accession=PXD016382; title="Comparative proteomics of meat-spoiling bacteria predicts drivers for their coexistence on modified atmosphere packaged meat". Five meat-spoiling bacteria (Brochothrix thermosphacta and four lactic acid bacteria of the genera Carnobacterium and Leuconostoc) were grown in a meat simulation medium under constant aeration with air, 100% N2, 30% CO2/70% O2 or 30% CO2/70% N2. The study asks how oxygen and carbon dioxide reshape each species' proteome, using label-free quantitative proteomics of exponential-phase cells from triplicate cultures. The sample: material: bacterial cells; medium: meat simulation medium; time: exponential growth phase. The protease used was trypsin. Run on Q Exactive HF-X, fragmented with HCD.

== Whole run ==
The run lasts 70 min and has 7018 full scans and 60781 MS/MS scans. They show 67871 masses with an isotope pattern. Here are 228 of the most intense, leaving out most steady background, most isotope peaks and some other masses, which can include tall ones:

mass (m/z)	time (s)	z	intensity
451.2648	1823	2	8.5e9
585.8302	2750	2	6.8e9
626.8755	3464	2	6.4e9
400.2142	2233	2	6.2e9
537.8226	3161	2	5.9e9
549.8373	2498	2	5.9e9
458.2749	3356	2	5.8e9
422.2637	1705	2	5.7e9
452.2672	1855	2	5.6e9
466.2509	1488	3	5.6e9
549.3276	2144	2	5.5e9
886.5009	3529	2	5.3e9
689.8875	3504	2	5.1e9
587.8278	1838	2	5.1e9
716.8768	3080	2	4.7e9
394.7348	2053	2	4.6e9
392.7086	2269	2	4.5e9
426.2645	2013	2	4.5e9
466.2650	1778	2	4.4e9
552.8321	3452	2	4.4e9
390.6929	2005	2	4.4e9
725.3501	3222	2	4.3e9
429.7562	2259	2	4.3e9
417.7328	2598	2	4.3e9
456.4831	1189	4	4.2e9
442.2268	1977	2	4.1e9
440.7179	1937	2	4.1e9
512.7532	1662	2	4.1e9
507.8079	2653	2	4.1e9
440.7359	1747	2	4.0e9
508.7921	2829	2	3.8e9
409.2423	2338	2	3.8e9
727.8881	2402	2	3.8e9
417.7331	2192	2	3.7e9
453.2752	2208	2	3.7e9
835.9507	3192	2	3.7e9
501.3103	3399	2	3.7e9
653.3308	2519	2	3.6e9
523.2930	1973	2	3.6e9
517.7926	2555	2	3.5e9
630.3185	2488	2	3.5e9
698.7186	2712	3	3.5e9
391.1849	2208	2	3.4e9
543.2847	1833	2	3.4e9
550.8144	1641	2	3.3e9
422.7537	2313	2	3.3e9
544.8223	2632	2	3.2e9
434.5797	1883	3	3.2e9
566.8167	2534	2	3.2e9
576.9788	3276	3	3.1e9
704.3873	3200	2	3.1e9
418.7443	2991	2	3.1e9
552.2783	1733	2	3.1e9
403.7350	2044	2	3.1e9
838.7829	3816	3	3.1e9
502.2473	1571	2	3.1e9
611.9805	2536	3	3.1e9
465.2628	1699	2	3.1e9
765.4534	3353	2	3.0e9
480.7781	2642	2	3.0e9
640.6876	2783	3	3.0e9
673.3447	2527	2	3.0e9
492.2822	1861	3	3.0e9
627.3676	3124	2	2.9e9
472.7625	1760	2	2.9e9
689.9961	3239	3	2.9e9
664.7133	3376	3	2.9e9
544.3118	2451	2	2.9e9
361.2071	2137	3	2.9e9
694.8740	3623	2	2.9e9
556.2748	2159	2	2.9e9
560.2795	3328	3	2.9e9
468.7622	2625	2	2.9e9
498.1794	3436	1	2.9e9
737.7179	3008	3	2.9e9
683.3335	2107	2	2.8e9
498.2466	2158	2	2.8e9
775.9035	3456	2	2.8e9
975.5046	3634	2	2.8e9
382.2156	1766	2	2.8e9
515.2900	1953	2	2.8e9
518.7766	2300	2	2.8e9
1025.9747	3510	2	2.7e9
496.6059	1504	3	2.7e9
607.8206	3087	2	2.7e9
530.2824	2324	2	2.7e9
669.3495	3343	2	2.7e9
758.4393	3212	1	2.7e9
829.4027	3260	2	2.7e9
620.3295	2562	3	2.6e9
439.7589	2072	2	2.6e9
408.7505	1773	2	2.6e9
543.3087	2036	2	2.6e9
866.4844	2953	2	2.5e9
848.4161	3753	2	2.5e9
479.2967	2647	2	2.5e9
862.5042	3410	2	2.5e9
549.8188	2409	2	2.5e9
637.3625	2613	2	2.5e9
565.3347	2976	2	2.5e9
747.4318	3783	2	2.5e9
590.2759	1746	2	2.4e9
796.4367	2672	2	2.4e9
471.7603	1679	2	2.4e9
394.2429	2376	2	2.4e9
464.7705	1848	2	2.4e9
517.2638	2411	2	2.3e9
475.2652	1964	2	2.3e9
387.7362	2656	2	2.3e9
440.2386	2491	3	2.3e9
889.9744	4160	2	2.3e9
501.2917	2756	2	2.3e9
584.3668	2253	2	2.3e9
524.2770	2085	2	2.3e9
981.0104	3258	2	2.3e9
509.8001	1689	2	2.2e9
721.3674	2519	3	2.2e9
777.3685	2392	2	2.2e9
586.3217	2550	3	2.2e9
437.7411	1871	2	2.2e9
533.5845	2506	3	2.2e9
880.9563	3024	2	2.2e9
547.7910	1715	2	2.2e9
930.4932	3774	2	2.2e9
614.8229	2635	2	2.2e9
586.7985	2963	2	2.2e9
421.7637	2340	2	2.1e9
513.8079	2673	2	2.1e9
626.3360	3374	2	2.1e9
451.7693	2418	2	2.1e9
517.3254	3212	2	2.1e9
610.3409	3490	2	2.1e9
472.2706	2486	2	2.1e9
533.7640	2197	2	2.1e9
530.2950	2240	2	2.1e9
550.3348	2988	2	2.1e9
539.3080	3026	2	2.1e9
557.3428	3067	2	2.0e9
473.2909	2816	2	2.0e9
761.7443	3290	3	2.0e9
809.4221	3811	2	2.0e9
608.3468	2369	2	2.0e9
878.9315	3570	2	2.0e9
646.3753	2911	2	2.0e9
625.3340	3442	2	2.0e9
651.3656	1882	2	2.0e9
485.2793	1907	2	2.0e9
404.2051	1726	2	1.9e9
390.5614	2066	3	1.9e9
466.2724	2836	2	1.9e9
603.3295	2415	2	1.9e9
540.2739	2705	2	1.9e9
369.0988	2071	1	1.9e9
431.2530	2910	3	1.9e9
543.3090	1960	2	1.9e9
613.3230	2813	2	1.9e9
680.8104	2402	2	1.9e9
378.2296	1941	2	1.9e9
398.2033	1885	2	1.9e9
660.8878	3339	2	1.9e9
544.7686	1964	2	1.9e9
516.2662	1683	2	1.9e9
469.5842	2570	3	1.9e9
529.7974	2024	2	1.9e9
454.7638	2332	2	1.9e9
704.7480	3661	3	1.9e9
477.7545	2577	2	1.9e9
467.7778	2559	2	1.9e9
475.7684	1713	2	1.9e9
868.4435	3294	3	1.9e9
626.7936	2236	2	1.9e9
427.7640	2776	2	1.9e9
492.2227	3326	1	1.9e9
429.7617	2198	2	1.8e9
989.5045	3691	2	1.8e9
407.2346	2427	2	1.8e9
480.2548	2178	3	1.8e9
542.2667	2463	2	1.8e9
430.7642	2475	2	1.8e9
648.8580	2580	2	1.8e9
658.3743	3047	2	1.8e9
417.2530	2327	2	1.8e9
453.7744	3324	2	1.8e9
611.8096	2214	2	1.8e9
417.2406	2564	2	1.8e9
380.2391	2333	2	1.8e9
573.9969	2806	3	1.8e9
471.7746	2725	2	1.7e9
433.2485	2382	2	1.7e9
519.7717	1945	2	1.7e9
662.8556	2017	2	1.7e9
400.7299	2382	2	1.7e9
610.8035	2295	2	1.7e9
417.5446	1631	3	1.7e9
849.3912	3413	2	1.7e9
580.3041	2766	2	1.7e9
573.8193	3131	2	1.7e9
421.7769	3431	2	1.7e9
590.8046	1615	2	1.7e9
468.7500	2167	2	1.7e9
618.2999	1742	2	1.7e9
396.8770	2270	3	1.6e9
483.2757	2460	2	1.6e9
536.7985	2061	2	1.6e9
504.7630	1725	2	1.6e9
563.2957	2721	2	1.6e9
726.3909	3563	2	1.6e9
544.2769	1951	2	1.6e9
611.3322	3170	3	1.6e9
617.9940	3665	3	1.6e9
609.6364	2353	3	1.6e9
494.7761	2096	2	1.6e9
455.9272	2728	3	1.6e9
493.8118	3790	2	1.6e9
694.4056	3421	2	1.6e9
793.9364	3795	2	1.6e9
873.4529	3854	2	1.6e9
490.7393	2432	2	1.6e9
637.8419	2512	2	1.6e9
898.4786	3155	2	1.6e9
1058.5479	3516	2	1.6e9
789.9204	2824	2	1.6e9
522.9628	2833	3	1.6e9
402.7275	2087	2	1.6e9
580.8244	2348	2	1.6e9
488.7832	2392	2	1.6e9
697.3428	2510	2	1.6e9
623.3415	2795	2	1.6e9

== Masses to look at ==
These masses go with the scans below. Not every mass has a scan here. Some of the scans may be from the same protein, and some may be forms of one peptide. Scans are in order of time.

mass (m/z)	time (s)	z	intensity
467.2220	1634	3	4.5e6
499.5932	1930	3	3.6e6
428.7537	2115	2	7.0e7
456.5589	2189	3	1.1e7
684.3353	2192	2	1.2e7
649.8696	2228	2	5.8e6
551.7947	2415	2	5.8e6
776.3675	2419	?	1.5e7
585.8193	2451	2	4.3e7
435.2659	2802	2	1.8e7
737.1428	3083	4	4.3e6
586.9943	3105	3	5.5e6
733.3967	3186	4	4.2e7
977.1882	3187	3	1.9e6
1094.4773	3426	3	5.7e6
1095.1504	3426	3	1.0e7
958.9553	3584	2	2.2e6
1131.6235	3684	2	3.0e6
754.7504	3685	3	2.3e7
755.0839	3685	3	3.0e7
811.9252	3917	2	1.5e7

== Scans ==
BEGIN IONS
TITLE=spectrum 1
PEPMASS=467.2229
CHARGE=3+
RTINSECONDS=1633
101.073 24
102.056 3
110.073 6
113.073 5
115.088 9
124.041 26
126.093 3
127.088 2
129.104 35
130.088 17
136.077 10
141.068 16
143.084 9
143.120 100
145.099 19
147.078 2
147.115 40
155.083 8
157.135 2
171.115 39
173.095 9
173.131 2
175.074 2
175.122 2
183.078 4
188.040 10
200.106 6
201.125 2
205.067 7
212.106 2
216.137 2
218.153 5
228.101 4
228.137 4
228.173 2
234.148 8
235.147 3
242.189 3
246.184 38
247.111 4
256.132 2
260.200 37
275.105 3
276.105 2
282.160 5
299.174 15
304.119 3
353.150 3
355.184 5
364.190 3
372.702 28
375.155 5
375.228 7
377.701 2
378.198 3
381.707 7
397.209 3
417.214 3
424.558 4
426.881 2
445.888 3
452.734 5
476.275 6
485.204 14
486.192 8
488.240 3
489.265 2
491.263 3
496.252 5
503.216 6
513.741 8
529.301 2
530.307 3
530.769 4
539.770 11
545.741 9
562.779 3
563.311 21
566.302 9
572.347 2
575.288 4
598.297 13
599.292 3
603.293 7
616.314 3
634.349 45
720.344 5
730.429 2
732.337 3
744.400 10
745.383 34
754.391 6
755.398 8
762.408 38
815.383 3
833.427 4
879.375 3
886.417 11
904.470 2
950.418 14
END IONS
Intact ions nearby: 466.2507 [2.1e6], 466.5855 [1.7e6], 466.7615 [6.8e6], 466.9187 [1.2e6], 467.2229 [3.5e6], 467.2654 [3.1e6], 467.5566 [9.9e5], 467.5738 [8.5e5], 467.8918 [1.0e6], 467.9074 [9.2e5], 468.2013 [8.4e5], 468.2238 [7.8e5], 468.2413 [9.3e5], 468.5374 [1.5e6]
Peak assignments: 147.115 y1 +K, 246.184 y2 +V, 529.301 y5 +PAD, 489.265 y8(2+) +EYR, 562.779 y9(2+) +M(ox), 598.297 y10(2+) +A, 205.067 b2 +GM(ox), 276.105 b3 +A, 129.104 y1-H2O, 130.088 y1-NH3, 228.173 y2-H2O, 566.302 y10-CH4SO(2+), 141.068 b2-CH4SO, 212.106 b3-CH4SO, 445.888 precursor-CH4SO(3+), 102.056 imm E, 136.077 imm Y
Best candidate: GM(ox)AM(ox)EYRPADVK
Certainty: very likely

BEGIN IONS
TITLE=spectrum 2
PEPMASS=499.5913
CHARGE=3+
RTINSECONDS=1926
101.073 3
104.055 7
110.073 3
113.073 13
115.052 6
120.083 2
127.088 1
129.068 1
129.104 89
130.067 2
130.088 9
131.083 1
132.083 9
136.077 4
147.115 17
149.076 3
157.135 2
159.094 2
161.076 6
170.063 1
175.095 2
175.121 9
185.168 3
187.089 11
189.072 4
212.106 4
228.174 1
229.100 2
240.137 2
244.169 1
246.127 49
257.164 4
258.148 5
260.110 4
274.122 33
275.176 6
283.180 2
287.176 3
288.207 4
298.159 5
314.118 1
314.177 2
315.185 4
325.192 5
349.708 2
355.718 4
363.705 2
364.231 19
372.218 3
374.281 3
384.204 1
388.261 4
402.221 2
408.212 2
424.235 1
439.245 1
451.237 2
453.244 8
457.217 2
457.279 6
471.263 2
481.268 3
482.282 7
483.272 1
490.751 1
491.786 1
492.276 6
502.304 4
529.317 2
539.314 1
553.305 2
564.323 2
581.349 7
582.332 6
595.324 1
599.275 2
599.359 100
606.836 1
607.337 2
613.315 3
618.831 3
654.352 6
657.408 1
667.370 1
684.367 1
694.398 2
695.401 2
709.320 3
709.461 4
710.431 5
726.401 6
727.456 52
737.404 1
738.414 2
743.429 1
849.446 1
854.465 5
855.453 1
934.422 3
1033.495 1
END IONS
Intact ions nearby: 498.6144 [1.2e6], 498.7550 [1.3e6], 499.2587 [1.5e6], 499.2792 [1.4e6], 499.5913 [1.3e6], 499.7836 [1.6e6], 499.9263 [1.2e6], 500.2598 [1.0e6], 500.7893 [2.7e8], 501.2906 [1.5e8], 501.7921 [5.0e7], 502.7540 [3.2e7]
Peak assignments: 147.115 y1 +K, 374.281 y3 +VK, 657.408 y6 +PAD, 618.831 y10(2+), 654.352 y11(2+) +A, 189.072 b2 +GM, 260.110 b3 +A, 129.104 y1-H2O, 130.088 y1-NH3, 161.076 a2, 104.055 imm M, 136.077 imm Y
Best candidate: GMAMEYRPADVKK selected as M+1
Certainty: likely

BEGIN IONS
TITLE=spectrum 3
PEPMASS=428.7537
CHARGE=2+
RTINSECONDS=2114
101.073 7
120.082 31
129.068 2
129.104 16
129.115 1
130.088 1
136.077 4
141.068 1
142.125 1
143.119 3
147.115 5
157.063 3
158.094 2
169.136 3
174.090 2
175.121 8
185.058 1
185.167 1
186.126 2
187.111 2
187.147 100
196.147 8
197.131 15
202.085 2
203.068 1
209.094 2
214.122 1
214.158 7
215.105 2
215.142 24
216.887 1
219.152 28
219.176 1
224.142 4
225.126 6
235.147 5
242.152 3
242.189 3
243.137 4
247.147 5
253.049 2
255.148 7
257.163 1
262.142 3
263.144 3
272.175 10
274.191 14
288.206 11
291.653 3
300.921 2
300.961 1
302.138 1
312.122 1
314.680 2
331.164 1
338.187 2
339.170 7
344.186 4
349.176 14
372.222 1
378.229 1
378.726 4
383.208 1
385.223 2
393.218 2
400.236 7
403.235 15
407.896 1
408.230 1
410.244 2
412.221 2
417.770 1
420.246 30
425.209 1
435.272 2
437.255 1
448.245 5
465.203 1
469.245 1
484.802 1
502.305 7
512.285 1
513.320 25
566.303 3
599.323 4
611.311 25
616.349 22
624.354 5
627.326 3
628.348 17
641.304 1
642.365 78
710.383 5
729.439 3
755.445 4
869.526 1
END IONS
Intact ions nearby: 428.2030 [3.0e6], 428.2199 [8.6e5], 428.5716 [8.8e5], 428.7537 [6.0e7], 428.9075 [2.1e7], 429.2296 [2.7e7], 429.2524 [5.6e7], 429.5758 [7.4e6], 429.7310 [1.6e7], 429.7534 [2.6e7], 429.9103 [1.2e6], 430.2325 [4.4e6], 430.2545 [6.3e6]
Peak assignments: 175.121 y1 +R, 272.175 y2 +P, 400.236 y3 +Q, 513.320 y4 +I, 257.163 y4(2+), 642.365 y5 +E, 755.445 y6 +L, 378.229 y6(2+), 215.142 b2 +TL, 344.186 b3 +E, 158.094 y1-NH3, 255.148 y2-NH3, 383.208 y3-NH3, 624.354 y5-H2O, 197.131 b2-H2O, 187.147 a2, 225.126 LE-H2O internal, 243.137 LE internal, 101.073 imm Q, 129.115 imm R
Best candidate: TLEIQPR
Certainty: near certain
Probably co-isolated: QLNVEVR (2+, m/z 429.25): 242.152 b2, 274.191 y2, 403.235 y3, 502.305 y4, 616.349 y5, 729.439 y6

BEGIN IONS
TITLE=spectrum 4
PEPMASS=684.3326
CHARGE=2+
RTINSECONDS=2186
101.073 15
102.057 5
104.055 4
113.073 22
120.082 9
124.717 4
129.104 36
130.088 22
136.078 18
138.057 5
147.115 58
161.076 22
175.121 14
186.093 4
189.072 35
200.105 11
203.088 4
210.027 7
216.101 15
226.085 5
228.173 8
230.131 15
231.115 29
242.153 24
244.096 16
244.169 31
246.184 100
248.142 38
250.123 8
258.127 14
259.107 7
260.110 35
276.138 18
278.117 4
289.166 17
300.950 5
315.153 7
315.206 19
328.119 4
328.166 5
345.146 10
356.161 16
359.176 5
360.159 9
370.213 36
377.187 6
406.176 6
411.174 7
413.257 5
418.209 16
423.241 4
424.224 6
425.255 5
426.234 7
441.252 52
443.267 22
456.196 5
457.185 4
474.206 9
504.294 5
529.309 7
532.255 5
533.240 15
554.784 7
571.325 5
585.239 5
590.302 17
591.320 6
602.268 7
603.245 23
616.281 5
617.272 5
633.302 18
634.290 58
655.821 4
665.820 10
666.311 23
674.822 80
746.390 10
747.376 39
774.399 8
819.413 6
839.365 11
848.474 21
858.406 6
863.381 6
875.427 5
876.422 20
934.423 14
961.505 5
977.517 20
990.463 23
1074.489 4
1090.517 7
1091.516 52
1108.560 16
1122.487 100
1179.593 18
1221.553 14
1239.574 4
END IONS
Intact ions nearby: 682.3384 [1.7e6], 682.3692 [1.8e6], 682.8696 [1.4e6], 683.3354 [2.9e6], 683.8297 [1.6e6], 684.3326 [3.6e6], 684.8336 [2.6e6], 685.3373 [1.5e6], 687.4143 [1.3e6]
Compared with scan 1, this peptide measures about 32.00 Da lighter. Recurring here: scan 1's y1, y2 and y5.
Peak assignments: 147.115 y1 +K, 246.184 y2 +V, 529.309 y5 +PAD, 848.474 y7 +YR, 977.517 y8 +E, 1108.560 y9 +M, 554.784 y9(2+), 1179.593 y10 +A, 590.302 y10(2+), 655.821 y11(2+) +M, 189.072 b2 +GM, 260.110 b3 +A, 839.365 b7, 1122.487 b10 +PAD, 1221.553 b11 +V, 129.104 y1-H2O, 130.088 y1-NH3, 228.173 y2-H2O, 161.076 a2, 102.057 imm E, 104.055 imm M, 136.078 imm Y
Best candidate: GMAMEYRPADVK
Certainty: near certain
Probably co-isolated: QFTNEITNENR (2+, m/z 683.33): 175.121 y1, 276.138 b2, 289.166 y2, 377.187 b3, 418.209 y3, 532.255 y4, 633.302 y5, 746.390 y6, 875.427 y7

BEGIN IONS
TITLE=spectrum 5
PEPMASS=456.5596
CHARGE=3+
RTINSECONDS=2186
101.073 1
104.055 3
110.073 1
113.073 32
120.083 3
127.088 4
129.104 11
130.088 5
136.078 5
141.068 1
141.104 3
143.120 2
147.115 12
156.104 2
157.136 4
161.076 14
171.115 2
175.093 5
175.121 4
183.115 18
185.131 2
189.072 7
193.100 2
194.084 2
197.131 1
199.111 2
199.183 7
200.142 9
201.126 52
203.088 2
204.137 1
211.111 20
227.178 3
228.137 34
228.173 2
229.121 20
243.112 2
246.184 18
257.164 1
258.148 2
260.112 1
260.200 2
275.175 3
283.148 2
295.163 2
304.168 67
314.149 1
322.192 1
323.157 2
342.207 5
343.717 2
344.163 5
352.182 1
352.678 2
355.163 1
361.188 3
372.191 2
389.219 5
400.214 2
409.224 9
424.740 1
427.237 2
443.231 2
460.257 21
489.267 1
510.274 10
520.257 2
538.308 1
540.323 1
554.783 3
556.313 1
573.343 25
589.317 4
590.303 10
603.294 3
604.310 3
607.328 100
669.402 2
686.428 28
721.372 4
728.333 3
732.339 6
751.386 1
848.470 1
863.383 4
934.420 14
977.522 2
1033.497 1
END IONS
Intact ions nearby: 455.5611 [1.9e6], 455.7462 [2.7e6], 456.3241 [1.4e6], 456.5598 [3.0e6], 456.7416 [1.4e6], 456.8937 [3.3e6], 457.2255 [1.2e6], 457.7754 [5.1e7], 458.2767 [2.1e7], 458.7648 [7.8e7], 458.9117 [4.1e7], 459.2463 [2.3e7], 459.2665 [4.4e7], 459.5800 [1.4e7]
The same neutral mass as scan 4, in a different charge state and at about the same time. Recurring here: that scan's b2, b3, y1, y2, y7, y8, y9(2+) and y10(2+).
Peak assignments: 147.115 y1 +K, 246.184 y2 +V, 848.470 y7, 424.740 y7(2+), 977.522 y8 +E, 489.267 y8(2+), 554.783 y9(2+) +M, 590.303 y10(2+) +A, 189.072 b2 +GM, 260.112 b3 +A, 129.104 y1-H2O, 130.088 y1-NH3, 228.173 y2-H2O, 161.076 a2, 104.055 imm M, 136.078 imm Y
Best candidate: GMAMEYRPADVK
Certainty: very likely

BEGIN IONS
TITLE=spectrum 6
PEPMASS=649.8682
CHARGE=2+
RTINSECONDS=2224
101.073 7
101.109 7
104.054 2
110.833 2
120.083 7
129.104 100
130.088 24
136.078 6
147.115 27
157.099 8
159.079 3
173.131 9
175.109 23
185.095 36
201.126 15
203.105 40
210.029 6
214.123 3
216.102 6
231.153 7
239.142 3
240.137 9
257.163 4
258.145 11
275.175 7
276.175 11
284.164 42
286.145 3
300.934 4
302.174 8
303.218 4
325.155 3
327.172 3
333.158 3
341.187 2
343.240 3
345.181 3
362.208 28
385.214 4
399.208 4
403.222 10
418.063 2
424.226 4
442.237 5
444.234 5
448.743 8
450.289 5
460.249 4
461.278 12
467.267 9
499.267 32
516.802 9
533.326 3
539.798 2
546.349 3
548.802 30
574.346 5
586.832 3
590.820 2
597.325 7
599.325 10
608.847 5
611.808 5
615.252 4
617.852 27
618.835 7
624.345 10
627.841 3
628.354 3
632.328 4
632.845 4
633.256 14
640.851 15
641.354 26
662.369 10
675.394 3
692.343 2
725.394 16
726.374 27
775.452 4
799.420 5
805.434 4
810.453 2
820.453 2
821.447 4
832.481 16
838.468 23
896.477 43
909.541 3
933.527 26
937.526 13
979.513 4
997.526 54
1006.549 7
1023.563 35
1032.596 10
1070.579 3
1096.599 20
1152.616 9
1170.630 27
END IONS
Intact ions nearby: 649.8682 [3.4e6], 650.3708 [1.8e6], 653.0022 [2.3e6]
Peak assignments: 147.115 y1 +K, 275.175 y2 +Q, 362.208 y3 +S, 461.278 y4 +V, 624.345 y5 +Y, 725.394 y6 +T, 1023.563 y9 +GQL, 1170.630 y10 +F, 276.175 b2 +KF, 574.346 b5 +GQL, 675.394 b6 +T, 937.526 b8 +YV, 1152.616 b10 +SQ, 129.104 y1-H2O, 130.088 y1-NH3, 257.163 y2-H2O, 258.145 y2-NH3, 345.181 y3-NH3, 821.447 y7-NH3, 444.234 b4-NH3, 820.453 b7-H2O, 1006.549 b9-H2O, 101.109 a1, 546.349 a5, 641.354 precursor-NH3(2+), 333.158 FGQ internal, 101.073 imm Q, 120.083 imm F, 136.078 imm Y
Best candidate: KFGQLTYVSQK
Certainty: near certain

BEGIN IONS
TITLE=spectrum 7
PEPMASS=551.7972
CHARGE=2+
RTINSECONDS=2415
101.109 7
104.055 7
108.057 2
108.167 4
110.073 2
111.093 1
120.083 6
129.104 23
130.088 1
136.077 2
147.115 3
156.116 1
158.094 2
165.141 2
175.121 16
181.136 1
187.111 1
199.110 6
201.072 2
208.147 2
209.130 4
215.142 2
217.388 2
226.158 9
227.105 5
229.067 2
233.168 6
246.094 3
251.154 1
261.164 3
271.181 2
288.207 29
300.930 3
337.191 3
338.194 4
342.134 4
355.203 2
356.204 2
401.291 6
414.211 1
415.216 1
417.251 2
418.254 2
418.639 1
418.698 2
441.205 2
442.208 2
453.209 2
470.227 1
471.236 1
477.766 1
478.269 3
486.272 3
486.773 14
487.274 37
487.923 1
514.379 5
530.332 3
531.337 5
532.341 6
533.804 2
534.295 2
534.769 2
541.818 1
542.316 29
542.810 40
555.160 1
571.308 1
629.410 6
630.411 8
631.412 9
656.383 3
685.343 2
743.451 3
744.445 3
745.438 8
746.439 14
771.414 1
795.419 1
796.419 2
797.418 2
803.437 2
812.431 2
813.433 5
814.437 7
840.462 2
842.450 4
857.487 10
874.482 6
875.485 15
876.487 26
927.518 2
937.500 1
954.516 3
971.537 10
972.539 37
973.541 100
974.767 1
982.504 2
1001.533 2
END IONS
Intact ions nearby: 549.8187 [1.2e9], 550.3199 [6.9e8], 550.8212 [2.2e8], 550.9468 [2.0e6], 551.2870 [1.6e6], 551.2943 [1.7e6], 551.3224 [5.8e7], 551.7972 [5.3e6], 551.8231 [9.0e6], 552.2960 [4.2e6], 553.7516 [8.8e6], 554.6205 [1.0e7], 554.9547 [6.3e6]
Peak assignments: 175.121 y1 +R, 288.207 y2 +I, 401.291 y3 +I, 514.379 y4 +I, 629.410 y5 +D, 743.451 y6 +N, 857.487 y7 +N, 971.537 y8 +N, 486.272 y8(2+), 246.094 b2 +MN, 158.094 y1-NH3, 271.181 y2-NH3, 840.462 y7-NH3, 954.516 y8-NH3, 477.766 y8-NH3(2+), 229.067 b2-NH3, 104.055 imm M
Best candidate: MNNNDIIIR
Certainty: near certain

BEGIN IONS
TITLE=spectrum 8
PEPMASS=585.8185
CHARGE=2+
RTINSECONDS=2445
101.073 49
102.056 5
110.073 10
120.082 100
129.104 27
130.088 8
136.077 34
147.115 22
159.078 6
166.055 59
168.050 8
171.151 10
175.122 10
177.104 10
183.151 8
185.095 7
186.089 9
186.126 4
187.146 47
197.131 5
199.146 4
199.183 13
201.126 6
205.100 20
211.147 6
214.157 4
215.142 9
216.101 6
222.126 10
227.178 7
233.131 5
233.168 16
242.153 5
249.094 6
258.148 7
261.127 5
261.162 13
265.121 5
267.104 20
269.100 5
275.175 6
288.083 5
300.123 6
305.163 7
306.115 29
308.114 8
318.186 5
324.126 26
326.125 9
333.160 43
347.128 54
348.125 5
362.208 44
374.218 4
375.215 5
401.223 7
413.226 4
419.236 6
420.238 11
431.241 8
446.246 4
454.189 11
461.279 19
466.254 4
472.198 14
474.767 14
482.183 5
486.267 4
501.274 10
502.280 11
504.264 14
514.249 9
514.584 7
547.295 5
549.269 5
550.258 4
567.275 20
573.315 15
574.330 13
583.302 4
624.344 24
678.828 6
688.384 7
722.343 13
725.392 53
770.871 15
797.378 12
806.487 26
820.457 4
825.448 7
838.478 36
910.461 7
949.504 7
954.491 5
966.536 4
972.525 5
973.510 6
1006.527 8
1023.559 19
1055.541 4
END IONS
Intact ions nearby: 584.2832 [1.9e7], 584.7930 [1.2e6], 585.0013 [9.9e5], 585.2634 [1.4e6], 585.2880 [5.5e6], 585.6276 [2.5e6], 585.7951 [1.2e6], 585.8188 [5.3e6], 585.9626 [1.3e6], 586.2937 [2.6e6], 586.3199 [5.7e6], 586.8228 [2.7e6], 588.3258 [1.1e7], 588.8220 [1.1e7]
Against scan 6, the neutral mass is about 128.10 Da lighter. Shared peaks include that scan's y1, y2, y3, y4, y5, y6 and y9. Shifted by that mass: scan 6's b5 to 446.246 (b4 here), b6 to 547.295 (b5 here).
Peak assignments: 147.115 y1 +K, 275.175 y2 +Q, 362.208 y3 +S, 461.279 y4 +V, 624.344 y5 +Y, 725.392 y6 +T, 838.478 y7 +L, 966.536 y8 +Q, 1023.559 y9 +G, 205.100 b2 +FG, 333.160 b3 +Q, 446.246 b4 +L, 547.295 b5 +T, 129.104 y1-H2O, 130.088 y1-NH3, 258.148 y2-NH3, 949.504 y8-NH3, 474.767 y8-H2O(2+), 1006.527 y9-NH3, 177.104 a2, 305.163 a3, 101.073 imm Q, 120.082 imm F, 136.077 imm Y
Best candidate: FGQLTYVSQK
Certainty: near certain

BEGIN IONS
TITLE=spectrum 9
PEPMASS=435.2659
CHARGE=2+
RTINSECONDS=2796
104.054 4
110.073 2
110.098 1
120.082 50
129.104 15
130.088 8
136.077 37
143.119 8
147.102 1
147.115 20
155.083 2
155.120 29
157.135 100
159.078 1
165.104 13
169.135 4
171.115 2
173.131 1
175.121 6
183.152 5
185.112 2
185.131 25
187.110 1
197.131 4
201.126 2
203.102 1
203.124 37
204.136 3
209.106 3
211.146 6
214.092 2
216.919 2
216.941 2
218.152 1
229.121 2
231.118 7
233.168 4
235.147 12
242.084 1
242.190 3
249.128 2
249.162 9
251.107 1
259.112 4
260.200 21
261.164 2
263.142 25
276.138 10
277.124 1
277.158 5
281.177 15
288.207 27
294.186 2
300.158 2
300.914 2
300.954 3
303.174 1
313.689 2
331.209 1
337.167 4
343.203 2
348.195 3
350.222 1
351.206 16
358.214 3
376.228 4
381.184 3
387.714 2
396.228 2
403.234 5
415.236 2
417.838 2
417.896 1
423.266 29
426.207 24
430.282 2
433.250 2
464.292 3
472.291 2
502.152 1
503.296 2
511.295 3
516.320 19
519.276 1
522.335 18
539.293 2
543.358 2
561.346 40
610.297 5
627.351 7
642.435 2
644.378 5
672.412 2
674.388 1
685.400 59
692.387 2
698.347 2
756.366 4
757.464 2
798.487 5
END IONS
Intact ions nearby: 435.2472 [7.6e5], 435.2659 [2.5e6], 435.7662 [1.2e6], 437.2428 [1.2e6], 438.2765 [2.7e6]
Peak assignments: 147.115 y1 +K, 260.200 y2 +L, 423.266 y3 +Y, 522.335 y4 +V, 685.400 y5 +Y, 343.203 y5(2+), 798.487 y6 +L, 185.131 b2 +AL, 348.195 b3 +Y, 129.104 y1-H2O, 130.088 y1-NH3, 242.190 y2-H2O, 157.135 a2, 376.228 LYV internal, 426.207 YVY internal, 539.293 LYVY internal, 136.077 imm Y
Best candidate: ALYVYLK
Certainty: near certain

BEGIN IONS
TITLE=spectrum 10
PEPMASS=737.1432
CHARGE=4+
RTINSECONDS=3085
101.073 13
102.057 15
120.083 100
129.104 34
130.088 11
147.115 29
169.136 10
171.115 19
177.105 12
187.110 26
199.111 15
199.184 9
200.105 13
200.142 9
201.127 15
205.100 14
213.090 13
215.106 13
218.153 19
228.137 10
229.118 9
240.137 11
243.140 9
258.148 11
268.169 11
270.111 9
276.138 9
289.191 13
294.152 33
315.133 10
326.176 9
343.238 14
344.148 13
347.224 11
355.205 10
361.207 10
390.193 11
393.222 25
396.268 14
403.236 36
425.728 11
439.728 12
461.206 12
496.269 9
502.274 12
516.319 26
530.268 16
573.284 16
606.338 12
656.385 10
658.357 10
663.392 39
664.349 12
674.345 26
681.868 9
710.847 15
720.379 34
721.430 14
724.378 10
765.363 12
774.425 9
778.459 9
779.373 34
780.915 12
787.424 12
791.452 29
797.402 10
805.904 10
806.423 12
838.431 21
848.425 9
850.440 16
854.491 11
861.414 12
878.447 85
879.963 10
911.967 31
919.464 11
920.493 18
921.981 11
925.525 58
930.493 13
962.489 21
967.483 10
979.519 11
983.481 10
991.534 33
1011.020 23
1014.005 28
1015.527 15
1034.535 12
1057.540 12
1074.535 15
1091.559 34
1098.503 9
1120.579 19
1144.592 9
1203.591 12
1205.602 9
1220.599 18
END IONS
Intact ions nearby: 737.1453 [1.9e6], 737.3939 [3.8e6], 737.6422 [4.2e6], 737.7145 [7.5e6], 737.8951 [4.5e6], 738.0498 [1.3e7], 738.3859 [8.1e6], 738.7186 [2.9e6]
Peak assignments: 147.115 y1 +K, 294.152 y2 +M(ox), 393.222 y3 +V, 606.338 y5 +NV, 720.379 y6 +N, 1205.602 y10, 724.378 y12(2+) +NK, 780.915 y13(2+) +I, 838.431 y14(2+) +D, 911.967 y15(2+) +F, 962.489 y16(2+) +T, 1011.020 y17(2+) +P, 674.345 y17(3+), 1144.592 y20(2+) +PVA, 205.100 b2 +FG, 530.268 b5 +PDL, 658.357 b6 +K, 854.491 b8 +PV, 925.525 b9 +A, 129.104 y1-H2O, 130.088 y1-NH3, 656.385 y6-CH4SO, 930.493 y8-NH3, 879.963 y15-CH4SO(2+), 177.105 a2, 502.274 a5, 268.169 PVA internal, 270.111 GPD internal, 326.176 PDL internal, 396.268 KPVA internal, 461.206 PTFD internal, 102.057 imm E, 120.083 imm F
Best candidate: FGPDLKPVAPTFDINKEENINNVVM(ox)K
Certainty: near certain
Probably co-isolated: LGEHNIDVLEGNEQFINAAK (3+, m/z 737.71): 171.115 b2, 218.153 y2, 289.191 y3, 403.236 y4, 516.319 y5, 663.392 y6, 664.349 b6, 779.373 b7, 791.452 y7, 878.447 b8, 920.493 y8, 991.534 b9, 1034.535 y9, 1091.559 y10, 1120.579 b10, 1220.599 y11

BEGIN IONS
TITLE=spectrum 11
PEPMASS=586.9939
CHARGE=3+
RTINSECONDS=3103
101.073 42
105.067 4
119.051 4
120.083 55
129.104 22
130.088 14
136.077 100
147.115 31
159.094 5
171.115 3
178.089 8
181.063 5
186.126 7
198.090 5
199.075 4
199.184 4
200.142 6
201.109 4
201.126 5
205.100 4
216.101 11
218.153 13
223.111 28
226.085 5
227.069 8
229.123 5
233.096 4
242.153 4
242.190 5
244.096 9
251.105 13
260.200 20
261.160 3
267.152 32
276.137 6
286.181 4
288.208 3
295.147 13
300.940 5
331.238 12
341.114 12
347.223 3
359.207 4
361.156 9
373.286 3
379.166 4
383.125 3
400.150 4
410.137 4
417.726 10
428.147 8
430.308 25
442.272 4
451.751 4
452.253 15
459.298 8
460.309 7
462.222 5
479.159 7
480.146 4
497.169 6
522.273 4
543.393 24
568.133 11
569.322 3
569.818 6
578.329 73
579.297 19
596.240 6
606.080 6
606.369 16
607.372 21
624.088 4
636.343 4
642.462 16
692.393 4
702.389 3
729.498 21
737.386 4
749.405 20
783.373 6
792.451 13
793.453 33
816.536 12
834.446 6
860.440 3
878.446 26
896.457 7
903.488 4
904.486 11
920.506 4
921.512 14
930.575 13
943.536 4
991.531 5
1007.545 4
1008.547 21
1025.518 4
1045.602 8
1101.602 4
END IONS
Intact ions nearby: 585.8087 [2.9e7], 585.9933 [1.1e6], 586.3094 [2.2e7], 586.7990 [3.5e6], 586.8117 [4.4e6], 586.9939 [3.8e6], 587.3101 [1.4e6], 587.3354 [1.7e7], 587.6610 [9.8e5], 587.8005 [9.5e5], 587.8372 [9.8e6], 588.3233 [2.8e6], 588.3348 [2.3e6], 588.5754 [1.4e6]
Against scan 10, this peptide measures about 1186.58 Da lighter. Recurring here: that scan's b2 and y1. Shifted by that mass, divided by the ion's charge: scan 10's y17(2+) to 417.726 (y7(2+) here).
Peak assignments: 147.115 y1 +K, 261.160 y2 +N, 636.343 y5 +FDI, 737.386 y6 +T, 834.446 y7 +P, 417.726 y7(2+), 1101.602 y10 +PVA, 205.100 b2 +FG, 129.104 y1-H2O, 130.088 y1-NH3, 120.083 imm F
Best candidate: FGPDLKPVAPTFDINK
Certainty: very likely
Probably co-isolated: YSQWFQLAK (2+, m/z 585.81): 218.153 y2, 251.105 b2, 331.238 y3, 379.166 b3, 459.298 y4, 606.369 y5, 792.451 y6, 920.506 y7, 1007.545 y8

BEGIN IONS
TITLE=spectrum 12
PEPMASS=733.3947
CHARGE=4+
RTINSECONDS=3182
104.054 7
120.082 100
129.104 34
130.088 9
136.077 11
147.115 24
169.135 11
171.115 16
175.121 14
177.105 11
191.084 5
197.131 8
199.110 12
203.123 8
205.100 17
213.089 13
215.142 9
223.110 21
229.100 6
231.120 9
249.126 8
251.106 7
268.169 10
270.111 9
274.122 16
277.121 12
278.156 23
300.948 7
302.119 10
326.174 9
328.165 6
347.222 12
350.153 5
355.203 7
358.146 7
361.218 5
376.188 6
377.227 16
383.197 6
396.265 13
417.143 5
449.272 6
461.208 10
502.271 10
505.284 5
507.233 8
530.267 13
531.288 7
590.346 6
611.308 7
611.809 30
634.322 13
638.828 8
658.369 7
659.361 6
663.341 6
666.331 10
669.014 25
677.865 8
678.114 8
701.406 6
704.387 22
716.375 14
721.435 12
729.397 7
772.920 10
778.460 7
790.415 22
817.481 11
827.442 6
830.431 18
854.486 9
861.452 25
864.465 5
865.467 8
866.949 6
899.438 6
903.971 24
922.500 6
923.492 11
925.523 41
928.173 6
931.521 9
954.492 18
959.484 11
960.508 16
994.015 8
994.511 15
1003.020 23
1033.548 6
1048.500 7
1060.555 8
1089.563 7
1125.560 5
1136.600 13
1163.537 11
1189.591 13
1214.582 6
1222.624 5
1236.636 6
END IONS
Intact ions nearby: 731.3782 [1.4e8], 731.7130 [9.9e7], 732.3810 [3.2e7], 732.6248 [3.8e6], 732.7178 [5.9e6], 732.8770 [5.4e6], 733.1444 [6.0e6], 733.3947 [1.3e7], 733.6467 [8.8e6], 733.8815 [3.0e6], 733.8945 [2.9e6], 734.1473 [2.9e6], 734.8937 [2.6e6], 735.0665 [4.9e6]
Peak assignments: 147.115 y1 +K, 278.156 y2 +M, 377.227 y3 +V, 590.346 y5 +NV, 704.387 y6 +N, 931.521 y8 +NI, 1060.555 y9 +E, 1189.591 y10 +E, 659.361 y11(2+) +K, 716.375 y12(2+) +N, 772.920 y13(2+) +I, 830.431 y14(2+) +D, 903.971 y15(2+) +F, 954.492 y16(2+) +T, 1003.020 y17(2+) +P, 669.014 y17(3+), 1136.600 y20(2+) +PVA, 928.173 y25(3+), 205.100 b2 +FG, 530.267 b5 +PDL, 658.369 b6 +K, 854.486 b8 +PV, 925.523 b9 +A, 129.104 y1-H2O, 130.088 y1-NH3, 994.015 y17-H2O(2+), 994.511 y17-NH3(2+), 177.105 a2, 502.271 a5, 169.135 PV-CO internal, 171.115 VA internal, 197.131 PV internal, 199.110 PT internal, 203.123 VM-CO internal, 213.089 PD internal, 231.120 VM internal, 249.126 TF internal, 268.169 PVA internal, 270.111 GPD internal, 326.174 PDL internal, 328.165 NNV internal, 383.197 GPDL internal, 396.265 KPVA internal, 461.208 PTFD internal, 104.054 imm M, 120.082 imm F
Best candidate: FGPDLKPVAPTFDINKEENINNVVMK selected as M+1
Certainty: near certain

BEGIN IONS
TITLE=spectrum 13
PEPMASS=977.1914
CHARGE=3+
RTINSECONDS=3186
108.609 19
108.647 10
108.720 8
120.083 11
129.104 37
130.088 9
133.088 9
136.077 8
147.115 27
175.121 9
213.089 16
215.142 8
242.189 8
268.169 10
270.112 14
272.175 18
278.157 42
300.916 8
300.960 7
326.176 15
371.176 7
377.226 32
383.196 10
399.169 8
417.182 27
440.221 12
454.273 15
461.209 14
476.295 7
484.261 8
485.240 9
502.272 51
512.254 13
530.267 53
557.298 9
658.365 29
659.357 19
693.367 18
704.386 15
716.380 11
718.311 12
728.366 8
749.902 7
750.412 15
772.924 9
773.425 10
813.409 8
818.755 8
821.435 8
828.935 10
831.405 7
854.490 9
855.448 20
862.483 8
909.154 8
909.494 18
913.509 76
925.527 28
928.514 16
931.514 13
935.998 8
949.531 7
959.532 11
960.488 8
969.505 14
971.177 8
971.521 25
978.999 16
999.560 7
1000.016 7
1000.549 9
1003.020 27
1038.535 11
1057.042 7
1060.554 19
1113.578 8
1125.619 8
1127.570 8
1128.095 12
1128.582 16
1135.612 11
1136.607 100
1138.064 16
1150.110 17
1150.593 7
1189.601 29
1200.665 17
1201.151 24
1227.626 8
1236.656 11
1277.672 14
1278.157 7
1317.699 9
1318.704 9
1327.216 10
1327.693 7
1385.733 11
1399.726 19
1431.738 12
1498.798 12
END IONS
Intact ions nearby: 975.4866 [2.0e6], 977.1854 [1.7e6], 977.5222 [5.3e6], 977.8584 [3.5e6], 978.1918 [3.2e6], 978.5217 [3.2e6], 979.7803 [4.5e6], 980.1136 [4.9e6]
Compared with scan 10, this peptide measures about 15.99 Da lighter. Shared peaks include that scan's b5, b6, b8, b9 and y1. Shifted by that mass, divided by the ion's charge: scan 10's y2 to 278.157, y3 to 377.226, y6 to 704.386, y10 to 1189.601, y12(2+) to 716.380.
Peak assignments: 147.115 y1 +K, 278.157 y2 +M, 377.226 y3 +V, 476.295 y4 +V, 704.386 y6 +NN, 931.514 y8 +NI, 1060.554 y9 +E, 1189.601 y10 +E, 1317.699 y11 +K, 659.357 y11(2+), 1431.738 y12 +N, 716.380 y12(2+), 772.924 y13(2+) +I, 1003.020 y17(2+), 1038.535 y18(2+) +A, 1136.607 y20(2+) +PV, 1200.665 y21(2+) +K, 909.154 y24(3+) +PDL, 417.182 b4, 530.267 b5 +L, 658.365 b6 +K, 854.490 b8 +PV, 925.527 b9 +A, 1385.733 b13, 693.367 b13(2+), 1498.798 b14 +I, 749.902 b14(2+), 1000.016 b18(2+), 1057.042 b19(2+) +N, 1113.578 b20(2+) +I, 1227.626 b22(2+) +NN, 129.104 y1-H2O, 130.088 y1-NH3, 821.435 y14-H2O(2+), 1128.095 y20-NH3(2+), 399.169 b4-H2O, 512.254 b5-H2O, 502.272 a5, 971.177 precursor-H2O(3+), 971.521 precursor-NH3(3+), 213.089 PD internal, 242.189 LK internal, 268.169 PVA internal, 270.112 GPD internal, 326.176 PDL internal, 383.196 GPDL internal, 454.273 PDLK internal, 461.209 PTFD internal, 120.083 imm F, 773.425 y13(2+) isotope, 909.494 y24(3+) isotope, 1318.704 y11 isotope
Best candidate: FGPDLKPVAPTFDINKEENINNVVMK
Certainty: near certain

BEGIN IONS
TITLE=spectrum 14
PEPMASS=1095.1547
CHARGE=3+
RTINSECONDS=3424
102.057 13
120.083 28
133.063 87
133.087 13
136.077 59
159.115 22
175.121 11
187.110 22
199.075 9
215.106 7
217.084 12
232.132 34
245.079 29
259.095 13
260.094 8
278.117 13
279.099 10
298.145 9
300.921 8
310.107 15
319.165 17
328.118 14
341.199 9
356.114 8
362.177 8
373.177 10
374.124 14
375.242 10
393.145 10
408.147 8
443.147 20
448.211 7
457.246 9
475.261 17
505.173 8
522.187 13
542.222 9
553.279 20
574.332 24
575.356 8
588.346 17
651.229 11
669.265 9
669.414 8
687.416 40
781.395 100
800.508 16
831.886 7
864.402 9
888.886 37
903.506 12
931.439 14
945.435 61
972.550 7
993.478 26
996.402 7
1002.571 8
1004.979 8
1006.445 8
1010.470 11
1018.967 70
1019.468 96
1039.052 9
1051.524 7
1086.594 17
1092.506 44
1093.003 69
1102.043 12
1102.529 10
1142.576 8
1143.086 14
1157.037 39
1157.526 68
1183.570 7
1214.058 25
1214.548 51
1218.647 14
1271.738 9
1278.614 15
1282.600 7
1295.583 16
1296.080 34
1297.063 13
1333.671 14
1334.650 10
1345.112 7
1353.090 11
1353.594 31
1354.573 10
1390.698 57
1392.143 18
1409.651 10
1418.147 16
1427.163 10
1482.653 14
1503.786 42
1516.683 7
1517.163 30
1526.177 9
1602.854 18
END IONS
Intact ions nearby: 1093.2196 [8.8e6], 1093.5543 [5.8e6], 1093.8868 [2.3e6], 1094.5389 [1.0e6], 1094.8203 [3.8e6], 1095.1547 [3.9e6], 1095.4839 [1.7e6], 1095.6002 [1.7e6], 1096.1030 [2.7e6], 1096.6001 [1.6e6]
Peak assignments: 133.063 y1 +N, 232.132 y2 +V, 319.165 y3 +S, 448.211 y4 +E, 341.199 b3 +SPR, 553.279 b5 +PD, 781.395 b7 +ID, 993.478 b9 +PD, 1278.614 b12 +LGD, 1409.651 b13 +M, 888.886 b16(2+) +HDD, 945.435 b17(2+) +I, 1018.967 b18(2+) +F, 1092.506 b19(2+) +F, 1157.037 b20(2+) +E, 1214.058 b21(2+) +N, 1295.583 b22(2+) +Y, 1353.090 b23(2+) +D, 215.106 y2-NH3, 328.118 DPD internal, 356.114 DEE-H2O internal, 374.124 DEE internal, 393.145 NYD internal, 408.147 YDE internal, 522.187 ENYD internal, 102.057 imm E, 120.083 imm F, 136.077 imm Y, 1019.468 b18(2+) isotope, 1093.003 b19(2+) isotope, 1296.080 b22(2+) isotope, 1353.594 b23(2+) isotope
Best candidate: SPRPDIDPDLGDMHDDIFFENYDEESVN selected as M+2
Certainty: very likely
Also possible: SPRPDIDPDLGDMHDDIFFEN(deam)YDEESVN selected as M+1 - long shot
A deamidated peptide is hard to tell from a heavier isotope of the unmodified one.

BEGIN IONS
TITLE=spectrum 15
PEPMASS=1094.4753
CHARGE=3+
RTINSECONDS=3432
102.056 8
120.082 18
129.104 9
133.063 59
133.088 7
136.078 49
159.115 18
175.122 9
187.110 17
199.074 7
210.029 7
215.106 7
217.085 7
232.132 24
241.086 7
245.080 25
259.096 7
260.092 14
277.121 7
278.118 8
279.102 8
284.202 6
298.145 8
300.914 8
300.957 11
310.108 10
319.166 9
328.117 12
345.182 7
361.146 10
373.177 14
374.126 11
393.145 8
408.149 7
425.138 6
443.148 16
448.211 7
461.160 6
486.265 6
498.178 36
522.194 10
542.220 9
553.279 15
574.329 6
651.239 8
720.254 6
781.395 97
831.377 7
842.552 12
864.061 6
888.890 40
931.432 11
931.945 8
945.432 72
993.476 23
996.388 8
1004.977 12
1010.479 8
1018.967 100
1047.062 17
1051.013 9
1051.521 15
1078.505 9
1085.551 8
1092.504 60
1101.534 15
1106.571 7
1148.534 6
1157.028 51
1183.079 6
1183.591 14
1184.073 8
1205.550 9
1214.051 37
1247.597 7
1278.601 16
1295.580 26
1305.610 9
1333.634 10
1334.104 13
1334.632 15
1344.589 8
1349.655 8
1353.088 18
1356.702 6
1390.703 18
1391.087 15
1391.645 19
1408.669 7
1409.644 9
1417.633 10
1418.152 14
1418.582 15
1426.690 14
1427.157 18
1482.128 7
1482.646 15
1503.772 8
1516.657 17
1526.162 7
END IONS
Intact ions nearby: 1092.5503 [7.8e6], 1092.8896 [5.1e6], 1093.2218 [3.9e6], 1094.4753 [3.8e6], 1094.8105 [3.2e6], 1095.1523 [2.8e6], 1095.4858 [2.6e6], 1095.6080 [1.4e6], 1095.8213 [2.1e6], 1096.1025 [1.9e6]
Peak assignments: 133.063 y1 +N, 232.132 y2 +V, 319.166 y3 +S, 448.211 y4 +E, 553.279 b5, 781.395 b7 +ID, 993.476 b9 +PD, 1106.571 b10 +L, 1278.601 b12 +GD, 1409.644 b13 +M, 831.377 b15(2+) +HD, 888.890 b16(2+) +D, 945.432 b17(2+) +I, 1018.967 b18(2+) +F, 1092.504 b19(2+) +F, 1157.028 b20(2+) +E, 1214.051 b21(2+) +N, 1295.580 b22(2+) +Y, 1353.088 b23(2+) +D, 1482.128 b25(2+) +EE, 215.106 y2-NH3, 1391.645 b13-H2O, 1344.589 b23-NH3(2+), 1516.657 b26-H2O(2+), 159.115 SV-CO internal, 187.110 SV internal, 199.074 ES-H2O internal, 217.085 ES internal, 241.086 EE-H2O internal, 245.080 DE internal, 259.096 EE internal, 277.121 FE internal, 278.118 NY internal, 279.102 YD internal, 328.117 DPD internal, 374.126 DEE internal, 393.145 NYD internal, 408.149 YDE internal, 461.160 DEES internal, 522.194 ENYD internal, 102.056 imm E, 120.082 imm F, 136.078 imm Y
Best candidate: SPRPDIDPDLGDMHDDIFFENYDEESVN
Certainty: very likely

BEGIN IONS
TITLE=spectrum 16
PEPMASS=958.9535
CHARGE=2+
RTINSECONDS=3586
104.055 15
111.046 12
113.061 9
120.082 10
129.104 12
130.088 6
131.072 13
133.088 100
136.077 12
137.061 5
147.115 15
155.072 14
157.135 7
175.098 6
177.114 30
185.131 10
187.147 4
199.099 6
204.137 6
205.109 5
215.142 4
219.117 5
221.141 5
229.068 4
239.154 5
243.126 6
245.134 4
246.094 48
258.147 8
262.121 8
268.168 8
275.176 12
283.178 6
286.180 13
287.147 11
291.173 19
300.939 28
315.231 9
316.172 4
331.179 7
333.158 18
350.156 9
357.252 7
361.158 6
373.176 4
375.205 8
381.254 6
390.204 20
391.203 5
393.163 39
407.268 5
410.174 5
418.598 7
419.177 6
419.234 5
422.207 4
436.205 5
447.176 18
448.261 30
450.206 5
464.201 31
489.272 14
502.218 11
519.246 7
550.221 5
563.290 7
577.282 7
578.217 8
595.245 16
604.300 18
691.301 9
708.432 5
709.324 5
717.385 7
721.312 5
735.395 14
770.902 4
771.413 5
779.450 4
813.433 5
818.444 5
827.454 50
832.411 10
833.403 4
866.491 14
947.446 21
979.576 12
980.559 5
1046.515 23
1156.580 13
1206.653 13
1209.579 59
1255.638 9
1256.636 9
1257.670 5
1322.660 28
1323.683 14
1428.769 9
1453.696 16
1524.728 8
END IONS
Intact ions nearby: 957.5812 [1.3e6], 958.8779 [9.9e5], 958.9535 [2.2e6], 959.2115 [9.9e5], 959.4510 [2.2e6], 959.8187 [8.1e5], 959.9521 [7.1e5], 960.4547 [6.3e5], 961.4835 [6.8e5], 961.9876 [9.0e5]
Peak assignments: 147.115 y1 +K, 275.176 y2 +Q, 390.204 y3 +D, 489.272 y4 +V, 604.300 y5 +D, 717.385 y6 +I, 832.411 y7 +D, 947.446 y8 +D, 1046.515 y9 +V, 1209.579 y10 +Y, 1322.660 y11 +I, 1453.696 y12 +M, 1524.728 y13 +A, 246.094 b2 +MN, 393.163 b3 +F, 464.201 b4 +A, 595.245 b5 +M, 129.104 y1-H2O, 130.088 y1-NH3, 258.147 y2-NH3, 373.176 y3-NH3, 229.068 b2-NH3, 447.176 b4-NH3, 578.217 b5-NH3, 691.301 b6-NH3, 436.205 a4, 316.172 AMI internal, 333.158 NFA internal, 350.156 FAM internal, 104.055 imm M, 120.082 imm F, 136.077 imm Y
Best candidate: MNFAMIYVDDIDVDQK
Certainty: near certain

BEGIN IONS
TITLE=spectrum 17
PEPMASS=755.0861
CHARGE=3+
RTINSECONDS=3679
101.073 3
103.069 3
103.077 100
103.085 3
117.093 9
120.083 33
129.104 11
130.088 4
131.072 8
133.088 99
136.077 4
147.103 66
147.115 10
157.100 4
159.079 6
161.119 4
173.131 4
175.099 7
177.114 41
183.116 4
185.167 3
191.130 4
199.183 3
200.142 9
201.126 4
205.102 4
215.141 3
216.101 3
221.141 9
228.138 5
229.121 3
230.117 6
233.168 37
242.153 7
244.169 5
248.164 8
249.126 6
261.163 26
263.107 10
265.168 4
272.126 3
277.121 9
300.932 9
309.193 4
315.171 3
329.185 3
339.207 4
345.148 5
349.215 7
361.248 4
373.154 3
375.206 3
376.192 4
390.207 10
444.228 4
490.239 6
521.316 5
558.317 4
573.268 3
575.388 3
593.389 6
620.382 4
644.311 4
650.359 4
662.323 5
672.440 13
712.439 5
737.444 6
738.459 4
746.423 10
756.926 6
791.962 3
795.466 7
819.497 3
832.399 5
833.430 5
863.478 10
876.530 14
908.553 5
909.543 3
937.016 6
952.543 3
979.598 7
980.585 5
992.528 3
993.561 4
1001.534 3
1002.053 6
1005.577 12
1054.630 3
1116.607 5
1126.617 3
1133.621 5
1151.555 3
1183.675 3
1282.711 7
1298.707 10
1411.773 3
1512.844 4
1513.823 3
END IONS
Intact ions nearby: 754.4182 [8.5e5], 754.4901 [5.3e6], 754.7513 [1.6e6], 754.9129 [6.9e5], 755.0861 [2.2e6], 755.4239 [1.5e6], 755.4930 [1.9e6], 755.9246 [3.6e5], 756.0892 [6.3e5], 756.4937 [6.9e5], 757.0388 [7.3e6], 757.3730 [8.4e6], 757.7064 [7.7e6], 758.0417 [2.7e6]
Peak assignments: 147.115 y1 +K, 248.164 y2 +T, 361.248 y3 +L, 575.388 y5 +TL, 712.439 y6 +H, 1054.630 y9 +TQL, 1183.675 y10 +E, 1298.707 y11 +D, 1411.773 y12 +I, 1512.844 y13 +T, 756.926 y13(2+), 863.478 y16(2+) +GGV, 937.016 y17(2+) +F, 1001.534 y18(2+) +E, 261.163 b2 +IF, 390.207 b3 +E, 129.104 y1-H2O, 130.088 y1-NH3, 992.528 y18-H2O(2+), 833.430 b8-H2O, 233.168 a2, 315.171 GGVT internal, 101.073 imm Q, 120.083 imm F
Best candidate: IFEFGGVTIDETQLHTLLTK selected as M+1
Certainty: near certain

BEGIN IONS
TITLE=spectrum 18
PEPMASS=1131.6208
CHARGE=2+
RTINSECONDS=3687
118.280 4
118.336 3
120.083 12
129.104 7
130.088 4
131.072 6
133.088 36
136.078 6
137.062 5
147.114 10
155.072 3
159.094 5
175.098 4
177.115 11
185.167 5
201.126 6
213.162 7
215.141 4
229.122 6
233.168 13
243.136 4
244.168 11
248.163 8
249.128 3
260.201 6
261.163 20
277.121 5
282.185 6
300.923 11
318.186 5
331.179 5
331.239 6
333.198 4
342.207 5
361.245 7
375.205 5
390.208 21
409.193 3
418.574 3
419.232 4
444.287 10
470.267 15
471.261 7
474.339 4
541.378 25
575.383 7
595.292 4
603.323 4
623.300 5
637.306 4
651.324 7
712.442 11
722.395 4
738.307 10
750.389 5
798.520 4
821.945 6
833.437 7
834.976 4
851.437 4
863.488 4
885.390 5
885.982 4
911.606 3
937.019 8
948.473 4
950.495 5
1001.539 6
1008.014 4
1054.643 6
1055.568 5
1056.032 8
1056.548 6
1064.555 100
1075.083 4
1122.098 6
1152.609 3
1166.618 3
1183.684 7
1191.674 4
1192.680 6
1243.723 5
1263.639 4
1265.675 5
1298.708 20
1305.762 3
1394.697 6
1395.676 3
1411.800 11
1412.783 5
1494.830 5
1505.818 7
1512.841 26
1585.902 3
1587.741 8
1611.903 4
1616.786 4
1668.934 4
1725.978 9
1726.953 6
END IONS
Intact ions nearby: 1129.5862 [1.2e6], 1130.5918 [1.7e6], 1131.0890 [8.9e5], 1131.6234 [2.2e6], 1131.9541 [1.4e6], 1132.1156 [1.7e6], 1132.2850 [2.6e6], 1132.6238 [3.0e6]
Peak assignments: 147.114 y1 +K, 248.163 y2 +T, 361.245 y3 +L, 474.339 y4 +L, 575.383 y5 +T, 712.442 y6 +H, 1054.643 y9 +TQL, 1183.684 y10 +E, 1298.708 y11 +D, 1411.800 y12 +I, 1512.841 y13 +T, 1611.903 y14 +V, 1668.934 y15 +G, 834.976 y15(2+), 1725.978 y16 +G, 863.488 y16(2+), 937.019 y17(2+) +F, 1001.539 y18(2+) +E, 1075.083 y19(2+) +F, 261.163 b2 +IF, 390.208 b3 +E, 651.324 b6 +FGG, 750.389 b7 +V, 851.437 b8 +T, 129.104 y1-H2O, 130.088 y1-NH3, 1494.830 y13-H2O, 833.437 b8-H2O, 233.168 a2, 722.395 a7, 120.083 imm F
Best candidate: IFEFGGVTIDETQLHTLLTK
Certainty: near certain

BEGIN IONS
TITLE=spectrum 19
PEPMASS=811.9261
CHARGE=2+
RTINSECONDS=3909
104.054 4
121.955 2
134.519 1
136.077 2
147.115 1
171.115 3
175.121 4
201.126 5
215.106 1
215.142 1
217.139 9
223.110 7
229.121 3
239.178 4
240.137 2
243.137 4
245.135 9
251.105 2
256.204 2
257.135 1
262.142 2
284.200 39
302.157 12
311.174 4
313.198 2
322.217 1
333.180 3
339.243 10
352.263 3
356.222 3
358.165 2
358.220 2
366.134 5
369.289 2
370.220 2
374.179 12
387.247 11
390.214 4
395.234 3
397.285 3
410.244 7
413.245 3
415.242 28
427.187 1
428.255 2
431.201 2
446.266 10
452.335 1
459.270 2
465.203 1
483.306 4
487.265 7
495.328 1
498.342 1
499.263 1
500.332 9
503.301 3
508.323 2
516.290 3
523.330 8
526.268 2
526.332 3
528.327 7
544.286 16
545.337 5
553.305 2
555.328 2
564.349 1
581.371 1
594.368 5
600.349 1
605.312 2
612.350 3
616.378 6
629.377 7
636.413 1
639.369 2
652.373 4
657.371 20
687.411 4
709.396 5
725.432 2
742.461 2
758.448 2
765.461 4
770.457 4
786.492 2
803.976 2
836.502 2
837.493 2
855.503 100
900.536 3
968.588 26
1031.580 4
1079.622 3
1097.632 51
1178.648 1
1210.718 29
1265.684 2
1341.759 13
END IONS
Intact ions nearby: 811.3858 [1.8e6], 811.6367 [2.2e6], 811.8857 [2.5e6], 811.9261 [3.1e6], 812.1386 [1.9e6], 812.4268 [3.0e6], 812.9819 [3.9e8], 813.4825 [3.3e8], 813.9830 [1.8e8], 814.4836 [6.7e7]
Peak assignments: 175.121 y1 +R, 390.214 y3 +SQ, 503.301 y4 +I, 786.492 y7 +GLI, 900.536 y8 +N, 1031.580 y9 +M, 516.290 y9(2+), 1178.648 y10 +F, 1265.684 y11 +S, 229.121 b2 +DL, 358.165 b3 +E, 427.187 b4-H2O, 201.126 a2, 104.054 imm M
Best candidate: DLESFMNGLIISQR
Certainty: very likely

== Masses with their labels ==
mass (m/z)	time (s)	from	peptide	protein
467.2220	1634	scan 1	GM(ox)AM(ox)EYRPADVK	DUF1456 family protein (A0ABS7V2Z9)
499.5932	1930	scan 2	GMAMEYRPADVKK selected as M+1 (uncertain)	DUF1456 family protein (A0ABS7V2Z9), if the peptide is right
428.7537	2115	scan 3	TLEIQPR	YlbG family protein (A0AB35G0R8)
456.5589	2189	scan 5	GMAMEYRPADVK	DUF1456 family protein (A0ABS7V2Z9)
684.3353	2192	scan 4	GMAMEYRPADVK	DUF1456 family protein (A0ABS7V2Z9)
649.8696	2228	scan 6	KFGQLTYVSQK	YlbG family protein (A0AB35G0R8)
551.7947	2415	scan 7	MNNNDIIIR	DUF1456 family protein (A0ABS7V2Z9)
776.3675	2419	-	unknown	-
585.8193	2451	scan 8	FGQLTYVSQK	YlbG family protein (A0AB35G0R8)
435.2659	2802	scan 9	ALYVYLK	YlbG family protein (A0AB35G0R8)
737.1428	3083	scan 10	FGPDLKPVAPTFDINKEENINNVVM(ox)K	DUF1456 family protein (A0ABS7V2Z9)
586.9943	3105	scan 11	FGPDLKPVAPTFDINK	DUF1456 family protein (A0ABS7V2Z9)
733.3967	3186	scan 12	FGPDLKPVAPTFDINKEENINNVVMK selected as M+1	DUF1456 family protein (A0ABS7V2Z9)
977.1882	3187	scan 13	FGPDLKPVAPTFDINKEENINNVVMK	DUF1456 family protein (A0ABS7V2Z9)
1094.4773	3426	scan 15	SPRPDIDPDLGDMHDDIFFENYDEESVN	YlbG family protein (A0AB35G0R8)
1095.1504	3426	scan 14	SPRPDIDPDLGDMHDDIFFENYDEESVN selected as M+2	YlbG family protein (A0AB35G0R8)
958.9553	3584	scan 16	MNFAMIYVDDIDVDQK	YlbG family protein (A0AB35G0R8)
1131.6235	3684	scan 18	IFEFGGVTIDETQLHTLLTK	DUF1456 family protein (A0ABS7V2Z9)
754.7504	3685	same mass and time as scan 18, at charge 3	IFEFGGVTIDETQLHTLLTK	DUF1456 family protein (A0ABS7V2Z9)
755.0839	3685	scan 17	IFEFGGVTIDETQLHTLLTK selected as M+1	DUF1456 family protein (A0ABS7V2Z9)
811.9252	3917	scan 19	DLESFMNGLIISQR	DUF1456 family protein (A0ABS7V2Z9)

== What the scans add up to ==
- Scans 1, 4, 5, 7, 10, 11, 12, 13, 17, 18 and 19: 6 peptides of DUF1456 family protein (KIJ07_03415, A0ABS7V2Z9). These scans cover residues 1-9, 24-43, 58-71, 75-100 and 155-166 of its 171 residues. Scan 2 may belong here too.
- Scans 3, 6, 8, 9, 14, 15 and 16: 6 peptides of YlbG family protein (KII88_06895, A0AB35G0R8). These scans cover residues 2-8, 10-16, 26-52 and 68-95 of its 95 residues.